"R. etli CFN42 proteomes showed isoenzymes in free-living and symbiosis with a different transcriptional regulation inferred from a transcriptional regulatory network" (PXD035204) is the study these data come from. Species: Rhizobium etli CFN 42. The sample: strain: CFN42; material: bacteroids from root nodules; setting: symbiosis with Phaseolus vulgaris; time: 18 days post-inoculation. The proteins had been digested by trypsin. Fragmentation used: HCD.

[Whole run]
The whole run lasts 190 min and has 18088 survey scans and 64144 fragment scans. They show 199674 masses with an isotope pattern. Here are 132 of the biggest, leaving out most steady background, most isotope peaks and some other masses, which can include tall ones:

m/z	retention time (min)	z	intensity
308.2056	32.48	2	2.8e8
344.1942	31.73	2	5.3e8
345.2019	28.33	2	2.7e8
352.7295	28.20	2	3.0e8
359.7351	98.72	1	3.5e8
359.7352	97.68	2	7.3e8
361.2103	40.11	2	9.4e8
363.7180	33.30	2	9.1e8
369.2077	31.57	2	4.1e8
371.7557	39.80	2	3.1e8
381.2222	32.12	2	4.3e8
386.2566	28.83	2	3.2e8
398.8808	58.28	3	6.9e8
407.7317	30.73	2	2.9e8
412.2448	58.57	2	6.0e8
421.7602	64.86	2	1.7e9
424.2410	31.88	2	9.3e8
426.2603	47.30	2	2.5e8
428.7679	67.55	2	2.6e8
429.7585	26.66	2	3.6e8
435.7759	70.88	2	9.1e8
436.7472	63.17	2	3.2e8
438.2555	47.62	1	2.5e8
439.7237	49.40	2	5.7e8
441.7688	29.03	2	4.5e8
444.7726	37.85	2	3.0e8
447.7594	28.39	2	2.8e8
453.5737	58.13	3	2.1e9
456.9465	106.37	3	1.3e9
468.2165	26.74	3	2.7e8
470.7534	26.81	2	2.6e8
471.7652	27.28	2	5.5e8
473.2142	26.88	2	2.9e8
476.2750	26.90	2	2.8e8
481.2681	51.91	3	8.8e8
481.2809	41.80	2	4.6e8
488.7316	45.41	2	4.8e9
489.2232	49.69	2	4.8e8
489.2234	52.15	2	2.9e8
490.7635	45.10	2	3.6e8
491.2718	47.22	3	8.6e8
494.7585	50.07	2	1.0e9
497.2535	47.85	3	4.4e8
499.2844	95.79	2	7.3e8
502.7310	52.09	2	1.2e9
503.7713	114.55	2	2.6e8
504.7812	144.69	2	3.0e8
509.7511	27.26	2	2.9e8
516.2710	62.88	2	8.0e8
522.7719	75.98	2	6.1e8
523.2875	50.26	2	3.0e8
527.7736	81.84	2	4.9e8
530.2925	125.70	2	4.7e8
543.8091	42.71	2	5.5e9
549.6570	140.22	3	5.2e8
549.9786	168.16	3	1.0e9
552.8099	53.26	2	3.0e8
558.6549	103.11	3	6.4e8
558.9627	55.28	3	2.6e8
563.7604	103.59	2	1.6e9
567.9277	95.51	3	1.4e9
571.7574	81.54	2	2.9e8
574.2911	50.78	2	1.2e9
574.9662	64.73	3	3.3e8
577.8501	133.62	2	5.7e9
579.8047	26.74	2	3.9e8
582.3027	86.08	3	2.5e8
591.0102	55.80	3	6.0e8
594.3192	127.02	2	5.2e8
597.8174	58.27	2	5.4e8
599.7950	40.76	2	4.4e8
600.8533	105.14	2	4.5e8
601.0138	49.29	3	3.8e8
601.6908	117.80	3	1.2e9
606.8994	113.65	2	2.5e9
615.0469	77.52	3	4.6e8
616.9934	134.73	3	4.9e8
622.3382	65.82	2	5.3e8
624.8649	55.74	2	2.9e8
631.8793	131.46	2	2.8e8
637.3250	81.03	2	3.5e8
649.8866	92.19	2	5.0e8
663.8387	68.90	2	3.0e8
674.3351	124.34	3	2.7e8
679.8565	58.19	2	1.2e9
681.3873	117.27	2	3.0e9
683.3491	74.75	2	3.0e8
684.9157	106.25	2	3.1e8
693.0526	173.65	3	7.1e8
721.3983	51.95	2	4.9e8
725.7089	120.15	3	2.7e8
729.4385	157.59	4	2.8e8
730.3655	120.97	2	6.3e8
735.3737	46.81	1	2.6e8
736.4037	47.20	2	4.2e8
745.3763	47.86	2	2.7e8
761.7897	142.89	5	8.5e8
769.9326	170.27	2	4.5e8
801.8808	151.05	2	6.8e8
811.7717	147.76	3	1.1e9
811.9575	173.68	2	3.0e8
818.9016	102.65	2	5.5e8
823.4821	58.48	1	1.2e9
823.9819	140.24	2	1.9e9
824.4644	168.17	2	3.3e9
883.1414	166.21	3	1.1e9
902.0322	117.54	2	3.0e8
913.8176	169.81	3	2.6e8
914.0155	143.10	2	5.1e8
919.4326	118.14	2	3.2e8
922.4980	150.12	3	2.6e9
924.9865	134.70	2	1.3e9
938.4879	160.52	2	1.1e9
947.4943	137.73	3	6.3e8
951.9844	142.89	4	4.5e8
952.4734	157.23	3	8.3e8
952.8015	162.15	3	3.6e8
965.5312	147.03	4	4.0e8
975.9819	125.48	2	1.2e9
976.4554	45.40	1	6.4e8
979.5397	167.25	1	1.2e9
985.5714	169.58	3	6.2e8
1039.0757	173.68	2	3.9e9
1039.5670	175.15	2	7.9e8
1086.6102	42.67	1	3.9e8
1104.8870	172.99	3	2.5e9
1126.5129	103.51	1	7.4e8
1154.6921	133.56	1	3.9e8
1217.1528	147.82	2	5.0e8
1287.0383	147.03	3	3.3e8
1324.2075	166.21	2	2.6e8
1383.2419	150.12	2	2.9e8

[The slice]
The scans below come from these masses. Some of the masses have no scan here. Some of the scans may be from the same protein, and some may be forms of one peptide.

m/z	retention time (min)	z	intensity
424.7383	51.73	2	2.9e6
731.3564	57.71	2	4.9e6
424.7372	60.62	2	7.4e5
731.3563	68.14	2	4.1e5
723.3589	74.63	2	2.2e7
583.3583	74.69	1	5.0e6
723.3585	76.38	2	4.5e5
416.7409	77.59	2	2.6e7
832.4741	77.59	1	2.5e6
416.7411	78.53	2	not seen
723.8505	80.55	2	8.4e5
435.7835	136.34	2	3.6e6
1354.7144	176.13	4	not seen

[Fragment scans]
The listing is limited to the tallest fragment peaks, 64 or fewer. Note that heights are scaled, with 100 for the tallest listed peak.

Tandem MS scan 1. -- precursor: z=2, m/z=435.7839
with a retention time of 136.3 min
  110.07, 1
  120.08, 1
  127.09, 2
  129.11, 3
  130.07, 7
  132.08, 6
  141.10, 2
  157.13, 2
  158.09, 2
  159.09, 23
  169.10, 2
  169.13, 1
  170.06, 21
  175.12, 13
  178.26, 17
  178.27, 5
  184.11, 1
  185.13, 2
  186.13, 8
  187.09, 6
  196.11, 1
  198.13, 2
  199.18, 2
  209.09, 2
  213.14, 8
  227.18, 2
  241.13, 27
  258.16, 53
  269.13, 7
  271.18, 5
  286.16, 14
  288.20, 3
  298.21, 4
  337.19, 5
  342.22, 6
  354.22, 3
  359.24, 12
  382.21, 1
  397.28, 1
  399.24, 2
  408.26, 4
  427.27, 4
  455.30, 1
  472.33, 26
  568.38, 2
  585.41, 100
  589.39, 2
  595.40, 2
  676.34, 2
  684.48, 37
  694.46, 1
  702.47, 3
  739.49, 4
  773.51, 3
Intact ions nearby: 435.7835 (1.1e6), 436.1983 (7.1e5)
Fragment annotation: 175.12 is y1 +R; 288.20 is y2 +I; 359.24 is y3 +A; 472.33 is y4 +I; 585.41 is y5 +L; 684.48 is y6 +V; 286.16 is b2 +WV; 399.24 is b3 +L; 158.09 is y1-NH3; 271.18 is y2-NH3; 342.22 is y3-NH3; 455.30 is y4-NH3; 568.38 is y5-NH3; 258.16 is a2; 427.27 is precursor-NH3^2; 157.13 is IA-CO internal; 185.13 is IA internal; 199.18 is LI-CO internal; 227.18 is LI internal; 298.21 is LIA internal; 397.28 is VLIA internal; 159.09 is imm. W
Leading candidate: WVLIAIR, confident
Source protein: Uncharacterized protein (RHE_PD00077, Q8KL06)

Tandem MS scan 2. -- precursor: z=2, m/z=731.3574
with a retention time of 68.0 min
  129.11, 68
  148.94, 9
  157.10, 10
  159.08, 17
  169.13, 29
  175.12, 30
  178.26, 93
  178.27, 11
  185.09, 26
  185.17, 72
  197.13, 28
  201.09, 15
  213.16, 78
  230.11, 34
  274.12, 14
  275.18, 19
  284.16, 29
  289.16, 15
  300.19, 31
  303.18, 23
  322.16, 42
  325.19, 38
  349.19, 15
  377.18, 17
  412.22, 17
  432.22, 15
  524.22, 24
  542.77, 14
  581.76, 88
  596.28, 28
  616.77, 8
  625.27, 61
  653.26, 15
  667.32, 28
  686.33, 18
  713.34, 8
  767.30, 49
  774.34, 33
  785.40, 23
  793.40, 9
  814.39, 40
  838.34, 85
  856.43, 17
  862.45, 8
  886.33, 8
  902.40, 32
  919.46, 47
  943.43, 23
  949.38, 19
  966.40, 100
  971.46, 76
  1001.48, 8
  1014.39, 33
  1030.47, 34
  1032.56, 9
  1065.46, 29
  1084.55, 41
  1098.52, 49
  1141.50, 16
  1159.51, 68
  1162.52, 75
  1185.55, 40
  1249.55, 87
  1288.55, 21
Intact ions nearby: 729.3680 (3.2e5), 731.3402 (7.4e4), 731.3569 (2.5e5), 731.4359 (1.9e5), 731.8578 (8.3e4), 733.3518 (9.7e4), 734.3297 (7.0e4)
Fragment annotation: 175.12 is y1 +R; 322.16 is y2 +M[+15.9949]; 524.22 is y4 +SD; 653.26 is y5 +E; 767.30 is y6 +N; 838.34 is y7 +A; 966.40 is y8 +Q; 1065.46 is y9 +V; 1162.52 is y10 +P; 581.76 is y10^2; 1249.55 is y11 +S; 625.27 is y11^2; 213.16 is b2 +IV; 300.19 is b3 +S; 774.34 is y7-CH4SO; 902.40 is y8-CH4SO; 949.38 is y8-NH3; 1098.52 is y10-CH4SO; 1185.55 is y11-CH4SO; 616.77 is y11-NH3^2; 185.17 is a2; 157.10 is SP-CO internal; 169.13 is PV-CO internal; 185.09 is SP internal; 197.13 is PV internal; 284.16 is VSP internal; 325.19 is PVQ internal; 412.22 is SPVQ internal
Leading candidate: IVSPVQANESDM[+15.9949]R, confident
Source protein: Uncharacterized protein (RHE_PD00077, Q8KL06)
Apparently also in the isolation window: SAAFLDAVSGTHER, 2+, precursor 730.86. Ions: 159.08 is b2; 230.11 is b3; 377.18 is b4; 686.33 is y6; 785.40 is y7; 856.43 is y8; 919.46 is b10; 971.46 is y9; 1084.55 is y10

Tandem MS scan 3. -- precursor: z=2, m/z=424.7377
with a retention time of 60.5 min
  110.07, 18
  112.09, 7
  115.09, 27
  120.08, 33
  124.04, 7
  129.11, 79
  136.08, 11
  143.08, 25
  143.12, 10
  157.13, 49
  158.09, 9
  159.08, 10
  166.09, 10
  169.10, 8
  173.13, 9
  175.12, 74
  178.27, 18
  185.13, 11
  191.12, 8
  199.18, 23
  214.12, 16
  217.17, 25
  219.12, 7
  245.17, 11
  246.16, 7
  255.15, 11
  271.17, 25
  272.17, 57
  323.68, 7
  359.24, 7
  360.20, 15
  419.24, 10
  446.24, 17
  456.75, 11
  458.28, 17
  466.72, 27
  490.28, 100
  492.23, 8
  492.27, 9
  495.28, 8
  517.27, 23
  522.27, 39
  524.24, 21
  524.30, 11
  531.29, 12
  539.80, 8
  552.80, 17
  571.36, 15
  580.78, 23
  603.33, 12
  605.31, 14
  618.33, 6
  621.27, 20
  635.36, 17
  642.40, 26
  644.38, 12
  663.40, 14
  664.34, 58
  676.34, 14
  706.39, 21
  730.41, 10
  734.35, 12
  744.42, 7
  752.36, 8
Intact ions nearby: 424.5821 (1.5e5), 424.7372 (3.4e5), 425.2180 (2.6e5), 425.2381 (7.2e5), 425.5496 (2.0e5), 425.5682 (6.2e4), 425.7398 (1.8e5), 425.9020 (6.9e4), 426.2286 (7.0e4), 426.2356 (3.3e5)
Fragment annotation: 175.12 is y1 +R; 522.27 is y4 +SM[+15.9949]L; 635.36 is y5 +L; 706.39 is y6 +A; 143.08 is b2 +AA; 214.12 is b3 +A; 158.09 is y1-NH3; 458.28 is y4-CH4SO; 571.36 is y5-CH4SO; 618.33 is y5-NH3; 642.40 is y6-CH4SO; 115.09 is a2; 112.09 is imm. R-NH3
Leading candidate: AAALSM[+15.9949]LR, confident
Source protein: Uncharacterized protein (RHE_PD00077, Q8KL06)

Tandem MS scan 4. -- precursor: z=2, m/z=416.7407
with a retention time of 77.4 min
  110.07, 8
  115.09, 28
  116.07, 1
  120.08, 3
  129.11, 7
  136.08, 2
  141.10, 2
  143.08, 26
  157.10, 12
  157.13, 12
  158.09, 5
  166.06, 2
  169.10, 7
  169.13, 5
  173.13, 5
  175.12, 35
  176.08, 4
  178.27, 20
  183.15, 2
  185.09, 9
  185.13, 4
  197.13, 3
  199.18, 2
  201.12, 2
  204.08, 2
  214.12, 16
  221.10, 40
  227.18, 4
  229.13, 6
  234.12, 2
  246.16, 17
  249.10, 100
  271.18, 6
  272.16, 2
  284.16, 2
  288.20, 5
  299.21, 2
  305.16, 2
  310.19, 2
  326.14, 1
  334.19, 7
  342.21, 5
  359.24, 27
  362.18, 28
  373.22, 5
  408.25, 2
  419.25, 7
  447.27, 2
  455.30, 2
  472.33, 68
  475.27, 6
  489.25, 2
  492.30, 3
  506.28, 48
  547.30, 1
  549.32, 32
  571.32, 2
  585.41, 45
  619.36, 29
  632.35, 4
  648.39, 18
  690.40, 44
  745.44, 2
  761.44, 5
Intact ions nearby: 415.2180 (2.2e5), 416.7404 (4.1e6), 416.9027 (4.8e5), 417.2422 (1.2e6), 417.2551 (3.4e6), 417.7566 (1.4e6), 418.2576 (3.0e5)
Compared with scan 3, this peptide measures about 15.99 Da lighter. The peaks in common include scan 3's b2, b3 and y1. Shifted by that mass: that scan's y4 to 506.28, y5 to 619.36, y6 to 690.40.
Fragment annotation: 175.12 is y1 +R; 288.20 is y2 +L; 419.25 is y3 +M; 506.28 is y4 +S; 619.36 is y5 +L; 310.19 is y5^2; 690.40 is y6 +A; 761.44 is y7 +A; 143.08 is b2 +AA; 214.12 is b3 +A; 158.09 is y1-NH3; 271.18 is y2-NH3; 489.25 is y4-NH3; 115.09 is a2; 272.16 is ALS internal
Leading candidate: AAALSMLR, confident
Source protein: Uncharacterized protein (RHE_PD00077, Q8KL06)

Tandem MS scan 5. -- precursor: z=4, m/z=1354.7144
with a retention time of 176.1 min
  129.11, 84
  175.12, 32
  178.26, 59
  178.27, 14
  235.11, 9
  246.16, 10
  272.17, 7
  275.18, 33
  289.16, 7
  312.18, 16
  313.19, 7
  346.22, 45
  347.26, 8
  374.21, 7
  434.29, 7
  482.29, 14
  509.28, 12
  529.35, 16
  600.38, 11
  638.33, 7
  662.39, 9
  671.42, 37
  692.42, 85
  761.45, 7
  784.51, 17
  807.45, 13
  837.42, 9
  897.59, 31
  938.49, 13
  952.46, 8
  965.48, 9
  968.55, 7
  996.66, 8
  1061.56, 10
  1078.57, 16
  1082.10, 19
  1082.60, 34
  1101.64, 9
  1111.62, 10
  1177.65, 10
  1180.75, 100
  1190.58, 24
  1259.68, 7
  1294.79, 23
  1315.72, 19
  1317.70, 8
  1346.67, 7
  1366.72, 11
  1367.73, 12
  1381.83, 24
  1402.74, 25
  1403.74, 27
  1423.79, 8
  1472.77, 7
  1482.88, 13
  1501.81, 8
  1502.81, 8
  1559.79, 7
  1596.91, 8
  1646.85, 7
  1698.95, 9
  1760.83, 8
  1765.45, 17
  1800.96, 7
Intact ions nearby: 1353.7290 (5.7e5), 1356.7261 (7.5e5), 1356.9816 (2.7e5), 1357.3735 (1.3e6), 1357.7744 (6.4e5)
Fragment annotation: none
Leading candidate: no confident match

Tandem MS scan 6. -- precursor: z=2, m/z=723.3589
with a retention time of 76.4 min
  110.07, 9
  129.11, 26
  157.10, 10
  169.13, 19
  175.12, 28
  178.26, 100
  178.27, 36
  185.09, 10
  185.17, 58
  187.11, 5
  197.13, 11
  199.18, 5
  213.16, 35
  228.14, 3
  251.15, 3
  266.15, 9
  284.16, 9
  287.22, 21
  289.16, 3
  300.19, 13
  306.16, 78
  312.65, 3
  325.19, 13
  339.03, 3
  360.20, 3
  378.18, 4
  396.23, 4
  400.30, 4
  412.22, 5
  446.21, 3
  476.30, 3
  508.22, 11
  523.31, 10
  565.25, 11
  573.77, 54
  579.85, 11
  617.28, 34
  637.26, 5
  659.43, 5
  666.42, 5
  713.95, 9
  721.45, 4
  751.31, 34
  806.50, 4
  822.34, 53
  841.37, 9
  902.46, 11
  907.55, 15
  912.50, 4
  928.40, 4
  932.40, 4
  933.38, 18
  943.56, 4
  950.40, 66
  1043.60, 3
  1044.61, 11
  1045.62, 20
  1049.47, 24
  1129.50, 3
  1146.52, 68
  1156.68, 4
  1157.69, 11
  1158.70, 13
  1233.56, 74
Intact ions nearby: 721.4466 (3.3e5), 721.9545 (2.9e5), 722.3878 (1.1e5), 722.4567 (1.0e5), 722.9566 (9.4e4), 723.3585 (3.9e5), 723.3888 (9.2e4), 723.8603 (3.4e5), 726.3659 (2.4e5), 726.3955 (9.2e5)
Against scan 2, the neutral mass is about 16.00 Da lighter. The peaks in common include that scan's b2, b3 and y1. Moved by the same mass: scan 2's y2 to 306.16, y4 to 508.22, y5 to 637.26, y6 to 751.31, y7 to 822.34.
Fragment annotation: 175.12 is y1 +R; 306.16 is y2 +M; 508.22 is y4 +SD; 637.26 is y5 +E; 751.31 is y6 +N; 822.34 is y7 +A; 950.40 is y8 +Q; 1049.47 is y9 +V; 1146.52 is y10 +P; 573.77 is y10^2; 1233.56 is y11 +S; 617.28 is y11^2; 213.16 is b2 +IV; 300.19 is b3 +S; 932.40 is y8-H2O; 933.38 is y8-NH3; 1129.50 is y10-NH3; 565.25 is y10-NH3^2; 185.17 is a2; 157.10 is SP-CO internal; 169.13 is PV-CO internal; 185.09 is SP internal; 187.11 is VS internal; 197.13 is PV internal; 228.14 is VQ internal; 266.15 is VSP-H2O internal; 284.16 is VSP internal; 325.19 is PVQ internal; 396.23 is PVQA internal; 412.22 is SPVQ internal
Leading candidate: IVSPVQANESDMR, confident
Source protein: Uncharacterized protein (RHE_PD00077, Q8KL06)

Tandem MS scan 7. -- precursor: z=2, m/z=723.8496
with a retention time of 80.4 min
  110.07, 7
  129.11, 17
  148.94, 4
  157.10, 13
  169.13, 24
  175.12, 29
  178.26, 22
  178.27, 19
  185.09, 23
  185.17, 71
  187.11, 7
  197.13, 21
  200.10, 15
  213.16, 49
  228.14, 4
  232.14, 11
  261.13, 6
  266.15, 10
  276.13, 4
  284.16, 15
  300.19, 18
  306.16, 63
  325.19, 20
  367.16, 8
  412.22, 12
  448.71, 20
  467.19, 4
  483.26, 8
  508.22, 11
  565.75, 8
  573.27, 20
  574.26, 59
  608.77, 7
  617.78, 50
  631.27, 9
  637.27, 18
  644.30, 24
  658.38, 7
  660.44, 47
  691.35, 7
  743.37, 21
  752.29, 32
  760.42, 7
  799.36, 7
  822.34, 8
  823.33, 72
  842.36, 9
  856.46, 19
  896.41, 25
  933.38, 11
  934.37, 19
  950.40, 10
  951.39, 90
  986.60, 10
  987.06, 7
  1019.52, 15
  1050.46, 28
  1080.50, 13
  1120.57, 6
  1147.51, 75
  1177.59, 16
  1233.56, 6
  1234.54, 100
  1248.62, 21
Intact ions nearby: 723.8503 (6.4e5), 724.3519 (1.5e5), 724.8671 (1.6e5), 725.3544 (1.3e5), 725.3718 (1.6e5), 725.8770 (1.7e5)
Compared with scan 6, the neutral mass is about 0.98 Da heavier. Shared peaks include scan 6's b2, b3, y1, y2, y4 and y5. Shifted by that mass: scan 6's y6 to 752.29, y7 to 823.33, y8 to 951.39, y9 to 1050.46, y10 to 1147.51.
Fragment annotation: 175.12 is y1 +R; 306.16 is y2 +M; 508.22 is y4 +SD; 637.27 is y5 +E; 752.29 is y6 +N[+0.9840]; 823.33 is y7 +A; 951.39 is y8 +Q; 1050.46 is y9 +V; 1147.51 is y10 +P; 574.26 is y10^2; 1234.54 is y11 +S; 617.78 is y11^2; 213.16 is b2 +IV; 300.19 is b3 +S; 933.38 is y8-H2O; 934.37 is y8-NH3; 467.19 is y8-H2O^2; 565.75 is y10-NH3^2; 608.77 is y11-H2O^2; 185.17 is a2; 157.10 is SP-CO internal; 169.13 is PV-CO internal; 185.09 is SP internal; 187.11 is VS internal; 197.13 is PV internal; 200.10 is QA internal; 228.14 is VQ internal; 266.15 is VSP-H2O internal; 284.16 is VSP internal; 325.19 is PVQ internal; 412.22 is SPVQ internal
Leading candidate: IVSPVQAN[+0.9840]ESDMR, confident
Source protein: Uncharacterized protein (RHE_PD00077, Q8KL06)

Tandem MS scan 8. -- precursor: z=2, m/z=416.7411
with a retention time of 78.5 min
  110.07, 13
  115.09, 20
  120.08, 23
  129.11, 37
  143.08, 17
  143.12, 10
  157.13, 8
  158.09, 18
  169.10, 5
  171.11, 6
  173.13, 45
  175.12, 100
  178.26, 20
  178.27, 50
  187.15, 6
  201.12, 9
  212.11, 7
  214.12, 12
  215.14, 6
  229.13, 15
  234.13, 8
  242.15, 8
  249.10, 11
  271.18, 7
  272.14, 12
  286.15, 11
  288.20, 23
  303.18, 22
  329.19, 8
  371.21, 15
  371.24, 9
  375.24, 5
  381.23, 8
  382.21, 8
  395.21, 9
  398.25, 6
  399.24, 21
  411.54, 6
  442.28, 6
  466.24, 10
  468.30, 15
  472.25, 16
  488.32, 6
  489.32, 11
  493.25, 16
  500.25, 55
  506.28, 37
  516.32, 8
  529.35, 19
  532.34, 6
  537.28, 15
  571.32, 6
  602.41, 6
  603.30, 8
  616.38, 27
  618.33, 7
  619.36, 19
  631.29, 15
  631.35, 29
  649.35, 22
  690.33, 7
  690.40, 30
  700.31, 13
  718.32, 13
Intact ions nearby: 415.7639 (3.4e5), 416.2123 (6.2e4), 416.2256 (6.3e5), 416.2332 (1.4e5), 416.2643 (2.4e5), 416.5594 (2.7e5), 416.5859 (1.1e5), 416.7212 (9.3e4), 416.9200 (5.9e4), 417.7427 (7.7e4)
Same precursor as scan 4. Recurring here: that scan's b2, b3, y1, y2, y4, y5 and y6.
Fragment annotation: 175.12 is y1 +R; 288.20 is y2 +L; 506.28 is y4 +SM; 619.36 is y5 +L; 690.40 is y6 +A; 381.23 is y7^2 +A; 143.08 is b2 +AA; 214.12 is b3 +A; 158.09 is y1-NH3; 271.18 is y2-NH3; 115.09 is a2
Leading candidate: AAALSMLR, confident
Source protein: Uncharacterized protein (RHE_PD00077, Q8KL06)

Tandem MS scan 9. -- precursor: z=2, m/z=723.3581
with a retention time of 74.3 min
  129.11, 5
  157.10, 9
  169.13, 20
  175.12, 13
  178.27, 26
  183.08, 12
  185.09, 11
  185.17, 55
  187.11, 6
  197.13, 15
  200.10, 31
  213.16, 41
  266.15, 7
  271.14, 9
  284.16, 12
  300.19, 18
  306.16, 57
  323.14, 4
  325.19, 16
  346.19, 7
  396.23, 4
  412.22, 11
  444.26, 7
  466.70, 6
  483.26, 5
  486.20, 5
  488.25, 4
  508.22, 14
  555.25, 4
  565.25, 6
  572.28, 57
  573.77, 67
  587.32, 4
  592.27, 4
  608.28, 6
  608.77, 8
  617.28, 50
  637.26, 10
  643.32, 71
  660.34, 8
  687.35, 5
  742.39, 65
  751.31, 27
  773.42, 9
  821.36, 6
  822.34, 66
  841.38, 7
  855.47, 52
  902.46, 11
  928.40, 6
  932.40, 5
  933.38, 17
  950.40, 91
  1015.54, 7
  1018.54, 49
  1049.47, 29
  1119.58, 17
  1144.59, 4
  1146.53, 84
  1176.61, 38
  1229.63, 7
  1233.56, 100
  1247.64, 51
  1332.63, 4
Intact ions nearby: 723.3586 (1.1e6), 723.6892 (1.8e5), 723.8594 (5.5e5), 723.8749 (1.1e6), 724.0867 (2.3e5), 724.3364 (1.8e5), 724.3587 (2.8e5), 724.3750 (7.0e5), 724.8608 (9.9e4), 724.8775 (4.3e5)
Same precursor as scan 6, but 2 min earlier. The peaks in common include scan 6's y6, y7, y8, y9, y10, y10^2, y11 and y11^2.
Fragment annotation: 175.12 is y1 +R; 306.16 is y2 +M; 508.22 is y4 +SD; 637.26 is y5 +E; 751.31 is y6 +N; 822.34 is y7 +A; 950.40 is y8 +Q; 1049.47 is y9 +V; 1146.53 is y10 +P; 573.77 is y10^2; 1233.56 is y11 +S; 617.28 is y11^2; 1332.63 is y12 +V; 213.16 is b2 +IV; 300.19 is b3 +S; 932.40 is y8-H2O; 933.38 is y8-NH3; 466.70 is y8-H2O^2; 565.25 is y10-NH3^2; 608.28 is y11-H2O^2; 608.77 is y11-NH3^2; 185.17 is a2; 157.10 is SP-CO internal; 169.13 is PV-CO internal; 185.09 is SP internal; 187.11 is VS internal; 197.13 is PV internal; 266.15 is VSP-H2O internal; 284.16 is VSP internal; 325.19 is PVQ internal; 396.23 is PVQA internal; 412.22 is SPVQ internal
Leading candidate: IVSPVQANESDMR, confident
Source protein: Uncharacterized protein (RHE_PD00077, Q8KL06)
Apparently also in the isolation window: AQAGTYLVAPENGR, 2+, precursor 723.87. Ions: 200.10 is b2; 271.14 is b3; 346.19 is y3; 572.28 is y5; 592.27 is b6; 643.32 is y6; 742.39 is y7; 855.47 is y8; 1018.54 is y9; 1119.58 is y10; 1176.61 is y11; 1247.64 is y12

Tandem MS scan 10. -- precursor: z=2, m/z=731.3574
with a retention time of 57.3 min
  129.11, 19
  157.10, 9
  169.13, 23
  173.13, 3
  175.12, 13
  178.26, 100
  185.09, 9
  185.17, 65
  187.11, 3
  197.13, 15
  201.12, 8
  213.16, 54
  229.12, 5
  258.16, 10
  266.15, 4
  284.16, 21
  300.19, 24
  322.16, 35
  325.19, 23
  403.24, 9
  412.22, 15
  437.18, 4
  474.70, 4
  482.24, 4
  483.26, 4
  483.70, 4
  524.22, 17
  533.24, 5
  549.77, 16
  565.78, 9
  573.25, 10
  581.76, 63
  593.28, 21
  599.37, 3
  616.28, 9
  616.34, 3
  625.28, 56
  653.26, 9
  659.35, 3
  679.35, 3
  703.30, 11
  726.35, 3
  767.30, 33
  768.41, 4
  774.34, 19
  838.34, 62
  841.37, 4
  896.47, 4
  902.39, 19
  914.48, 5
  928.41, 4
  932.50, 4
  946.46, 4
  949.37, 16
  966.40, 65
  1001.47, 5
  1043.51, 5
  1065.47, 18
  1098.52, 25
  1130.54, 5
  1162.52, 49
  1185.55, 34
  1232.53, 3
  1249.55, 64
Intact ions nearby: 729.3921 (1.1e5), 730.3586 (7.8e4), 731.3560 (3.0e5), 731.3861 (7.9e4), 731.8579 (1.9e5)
Same precursor as scan 2, but 11 min earlier. Shared peaks include scan 2's y6, y7, y8, y9, y10, y10^2, y11 and y11^2.
Fragment annotation: 175.12 is y1 +R; 322.16 is y2 +M[+15.9949]; 437.18 is y3 +D; 524.22 is y4 +S; 653.26 is y5 +E; 767.30 is y6 +N; 838.34 is y7 +A; 966.40 is y8 +Q; 483.70 is y8^2; 1065.47 is y9 +V; 533.24 is y9^2; 1162.52 is y10 +P; 581.76 is y10^2; 1249.55 is y11 +S; 625.28 is y11^2; 213.16 is b2 +IV; 300.19 is b3 +S; 258.16 is y2-CH4SO; 703.30 is y6-CH4SO; 774.34 is y7-CH4SO; 949.37 is y8-NH3; 474.70 is y8-H2O^2; 1001.47 is y9-CH4SO; 1098.52 is y10-CH4SO; 549.77 is y10-CH4SO^2; 573.25 is y10-NH3^2; 1185.55 is y11-CH4SO; 1232.53 is y11-NH3; 593.28 is y11-CH4SO^2; 616.28 is y11-H2O^2; 185.17 is a2; 157.10 is SP-CO internal; 169.13 is PV-CO internal; 185.09 is SP internal; 187.11 is VS internal; 197.13 is PV internal; 266.15 is VSP-H2O internal; 284.16 is VSP internal; 325.19 is PVQ internal; 412.22 is SPVQ internal
Leading candidate: IVSPVQANESDM[+15.9949]R, confident
Source protein: Uncharacterized protein (RHE_PD00077, Q8KL06)

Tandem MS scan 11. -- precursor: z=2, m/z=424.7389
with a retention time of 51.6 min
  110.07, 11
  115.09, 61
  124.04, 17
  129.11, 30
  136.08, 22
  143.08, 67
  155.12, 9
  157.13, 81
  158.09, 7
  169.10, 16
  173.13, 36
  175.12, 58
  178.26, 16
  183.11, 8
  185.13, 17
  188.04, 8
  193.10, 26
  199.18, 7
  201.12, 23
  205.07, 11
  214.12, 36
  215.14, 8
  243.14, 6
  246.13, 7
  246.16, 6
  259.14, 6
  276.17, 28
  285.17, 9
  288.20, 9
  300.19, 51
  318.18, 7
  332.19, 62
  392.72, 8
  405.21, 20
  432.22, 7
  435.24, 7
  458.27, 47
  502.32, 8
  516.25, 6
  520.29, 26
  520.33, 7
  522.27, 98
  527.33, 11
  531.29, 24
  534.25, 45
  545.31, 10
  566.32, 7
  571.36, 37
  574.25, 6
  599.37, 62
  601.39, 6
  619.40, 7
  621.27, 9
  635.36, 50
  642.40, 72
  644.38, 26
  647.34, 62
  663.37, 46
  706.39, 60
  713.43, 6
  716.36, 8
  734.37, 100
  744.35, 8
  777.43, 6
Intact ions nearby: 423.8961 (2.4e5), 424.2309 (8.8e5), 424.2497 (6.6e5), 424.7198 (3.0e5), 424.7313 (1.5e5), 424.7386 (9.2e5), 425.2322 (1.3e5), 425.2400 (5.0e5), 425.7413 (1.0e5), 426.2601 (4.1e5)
Same precursor as scan 3, but 9 min earlier. Recurring here: scan 3's b2, b3, y1, y4, y5 and y6.
Fragment annotation: 175.12 is y1 +R; 288.20 is y2 +L; 435.24 is y3 +M[+15.9949]; 522.27 is y4 +S; 635.36 is y5 +L; 318.18 is y5^2; 706.39 is y6 +A; 777.43 is y7 +A; 143.08 is b2 +AA; 214.12 is b3 +A; 158.09 is y1-NH3; 458.27 is y4-CH4SO; 571.36 is y5-CH4SO; 642.40 is y6-CH4SO; 713.43 is y7-CH4SO; 115.09 is a2
Leading candidate: AAALSM[+15.9949]LR, confident
Source protein: Uncharacterized protein (RHE_PD00077, Q8KL06)

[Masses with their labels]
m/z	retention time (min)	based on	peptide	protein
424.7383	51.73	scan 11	AAALSM[+15.9949]LR	Uncharacterized protein (Q8KL06)
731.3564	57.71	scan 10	IVSPVQANESDM[+15.9949]R	Uncharacterized protein (Q8KL06)
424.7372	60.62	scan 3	AAALSM[+15.9949]LR	Uncharacterized protein (Q8KL06)
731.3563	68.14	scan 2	IVSPVQANESDM[+15.9949]R	Uncharacterized protein (Q8KL06)
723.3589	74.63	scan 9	IVSPVQANESDMR	Uncharacterized protein (Q8KL06)
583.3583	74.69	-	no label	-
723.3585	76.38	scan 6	IVSPVQANESDMR	Uncharacterized protein (Q8KL06)
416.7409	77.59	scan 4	AAALSMLR	Uncharacterized protein (Q8KL06)
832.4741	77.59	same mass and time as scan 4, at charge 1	AAALSMLR	Uncharacterized protein (Q8KL06)
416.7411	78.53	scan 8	AAALSMLR	Uncharacterized protein (Q8KL06)
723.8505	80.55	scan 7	IVSPVQAN[+0.9840]ESDMR	Uncharacterized protein (Q8KL06)
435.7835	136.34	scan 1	WVLIAIR	Uncharacterized protein (Q8KL06)
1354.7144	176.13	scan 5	no label	-

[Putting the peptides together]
- Scans 1, 2, 3, 4, 6, 7, 8, 9, 10 and 11: 3 peptides of Uncharacterized protein (RHE_PD00077, Q8KL06). These scans cover residues 6-33 of its 151 residues.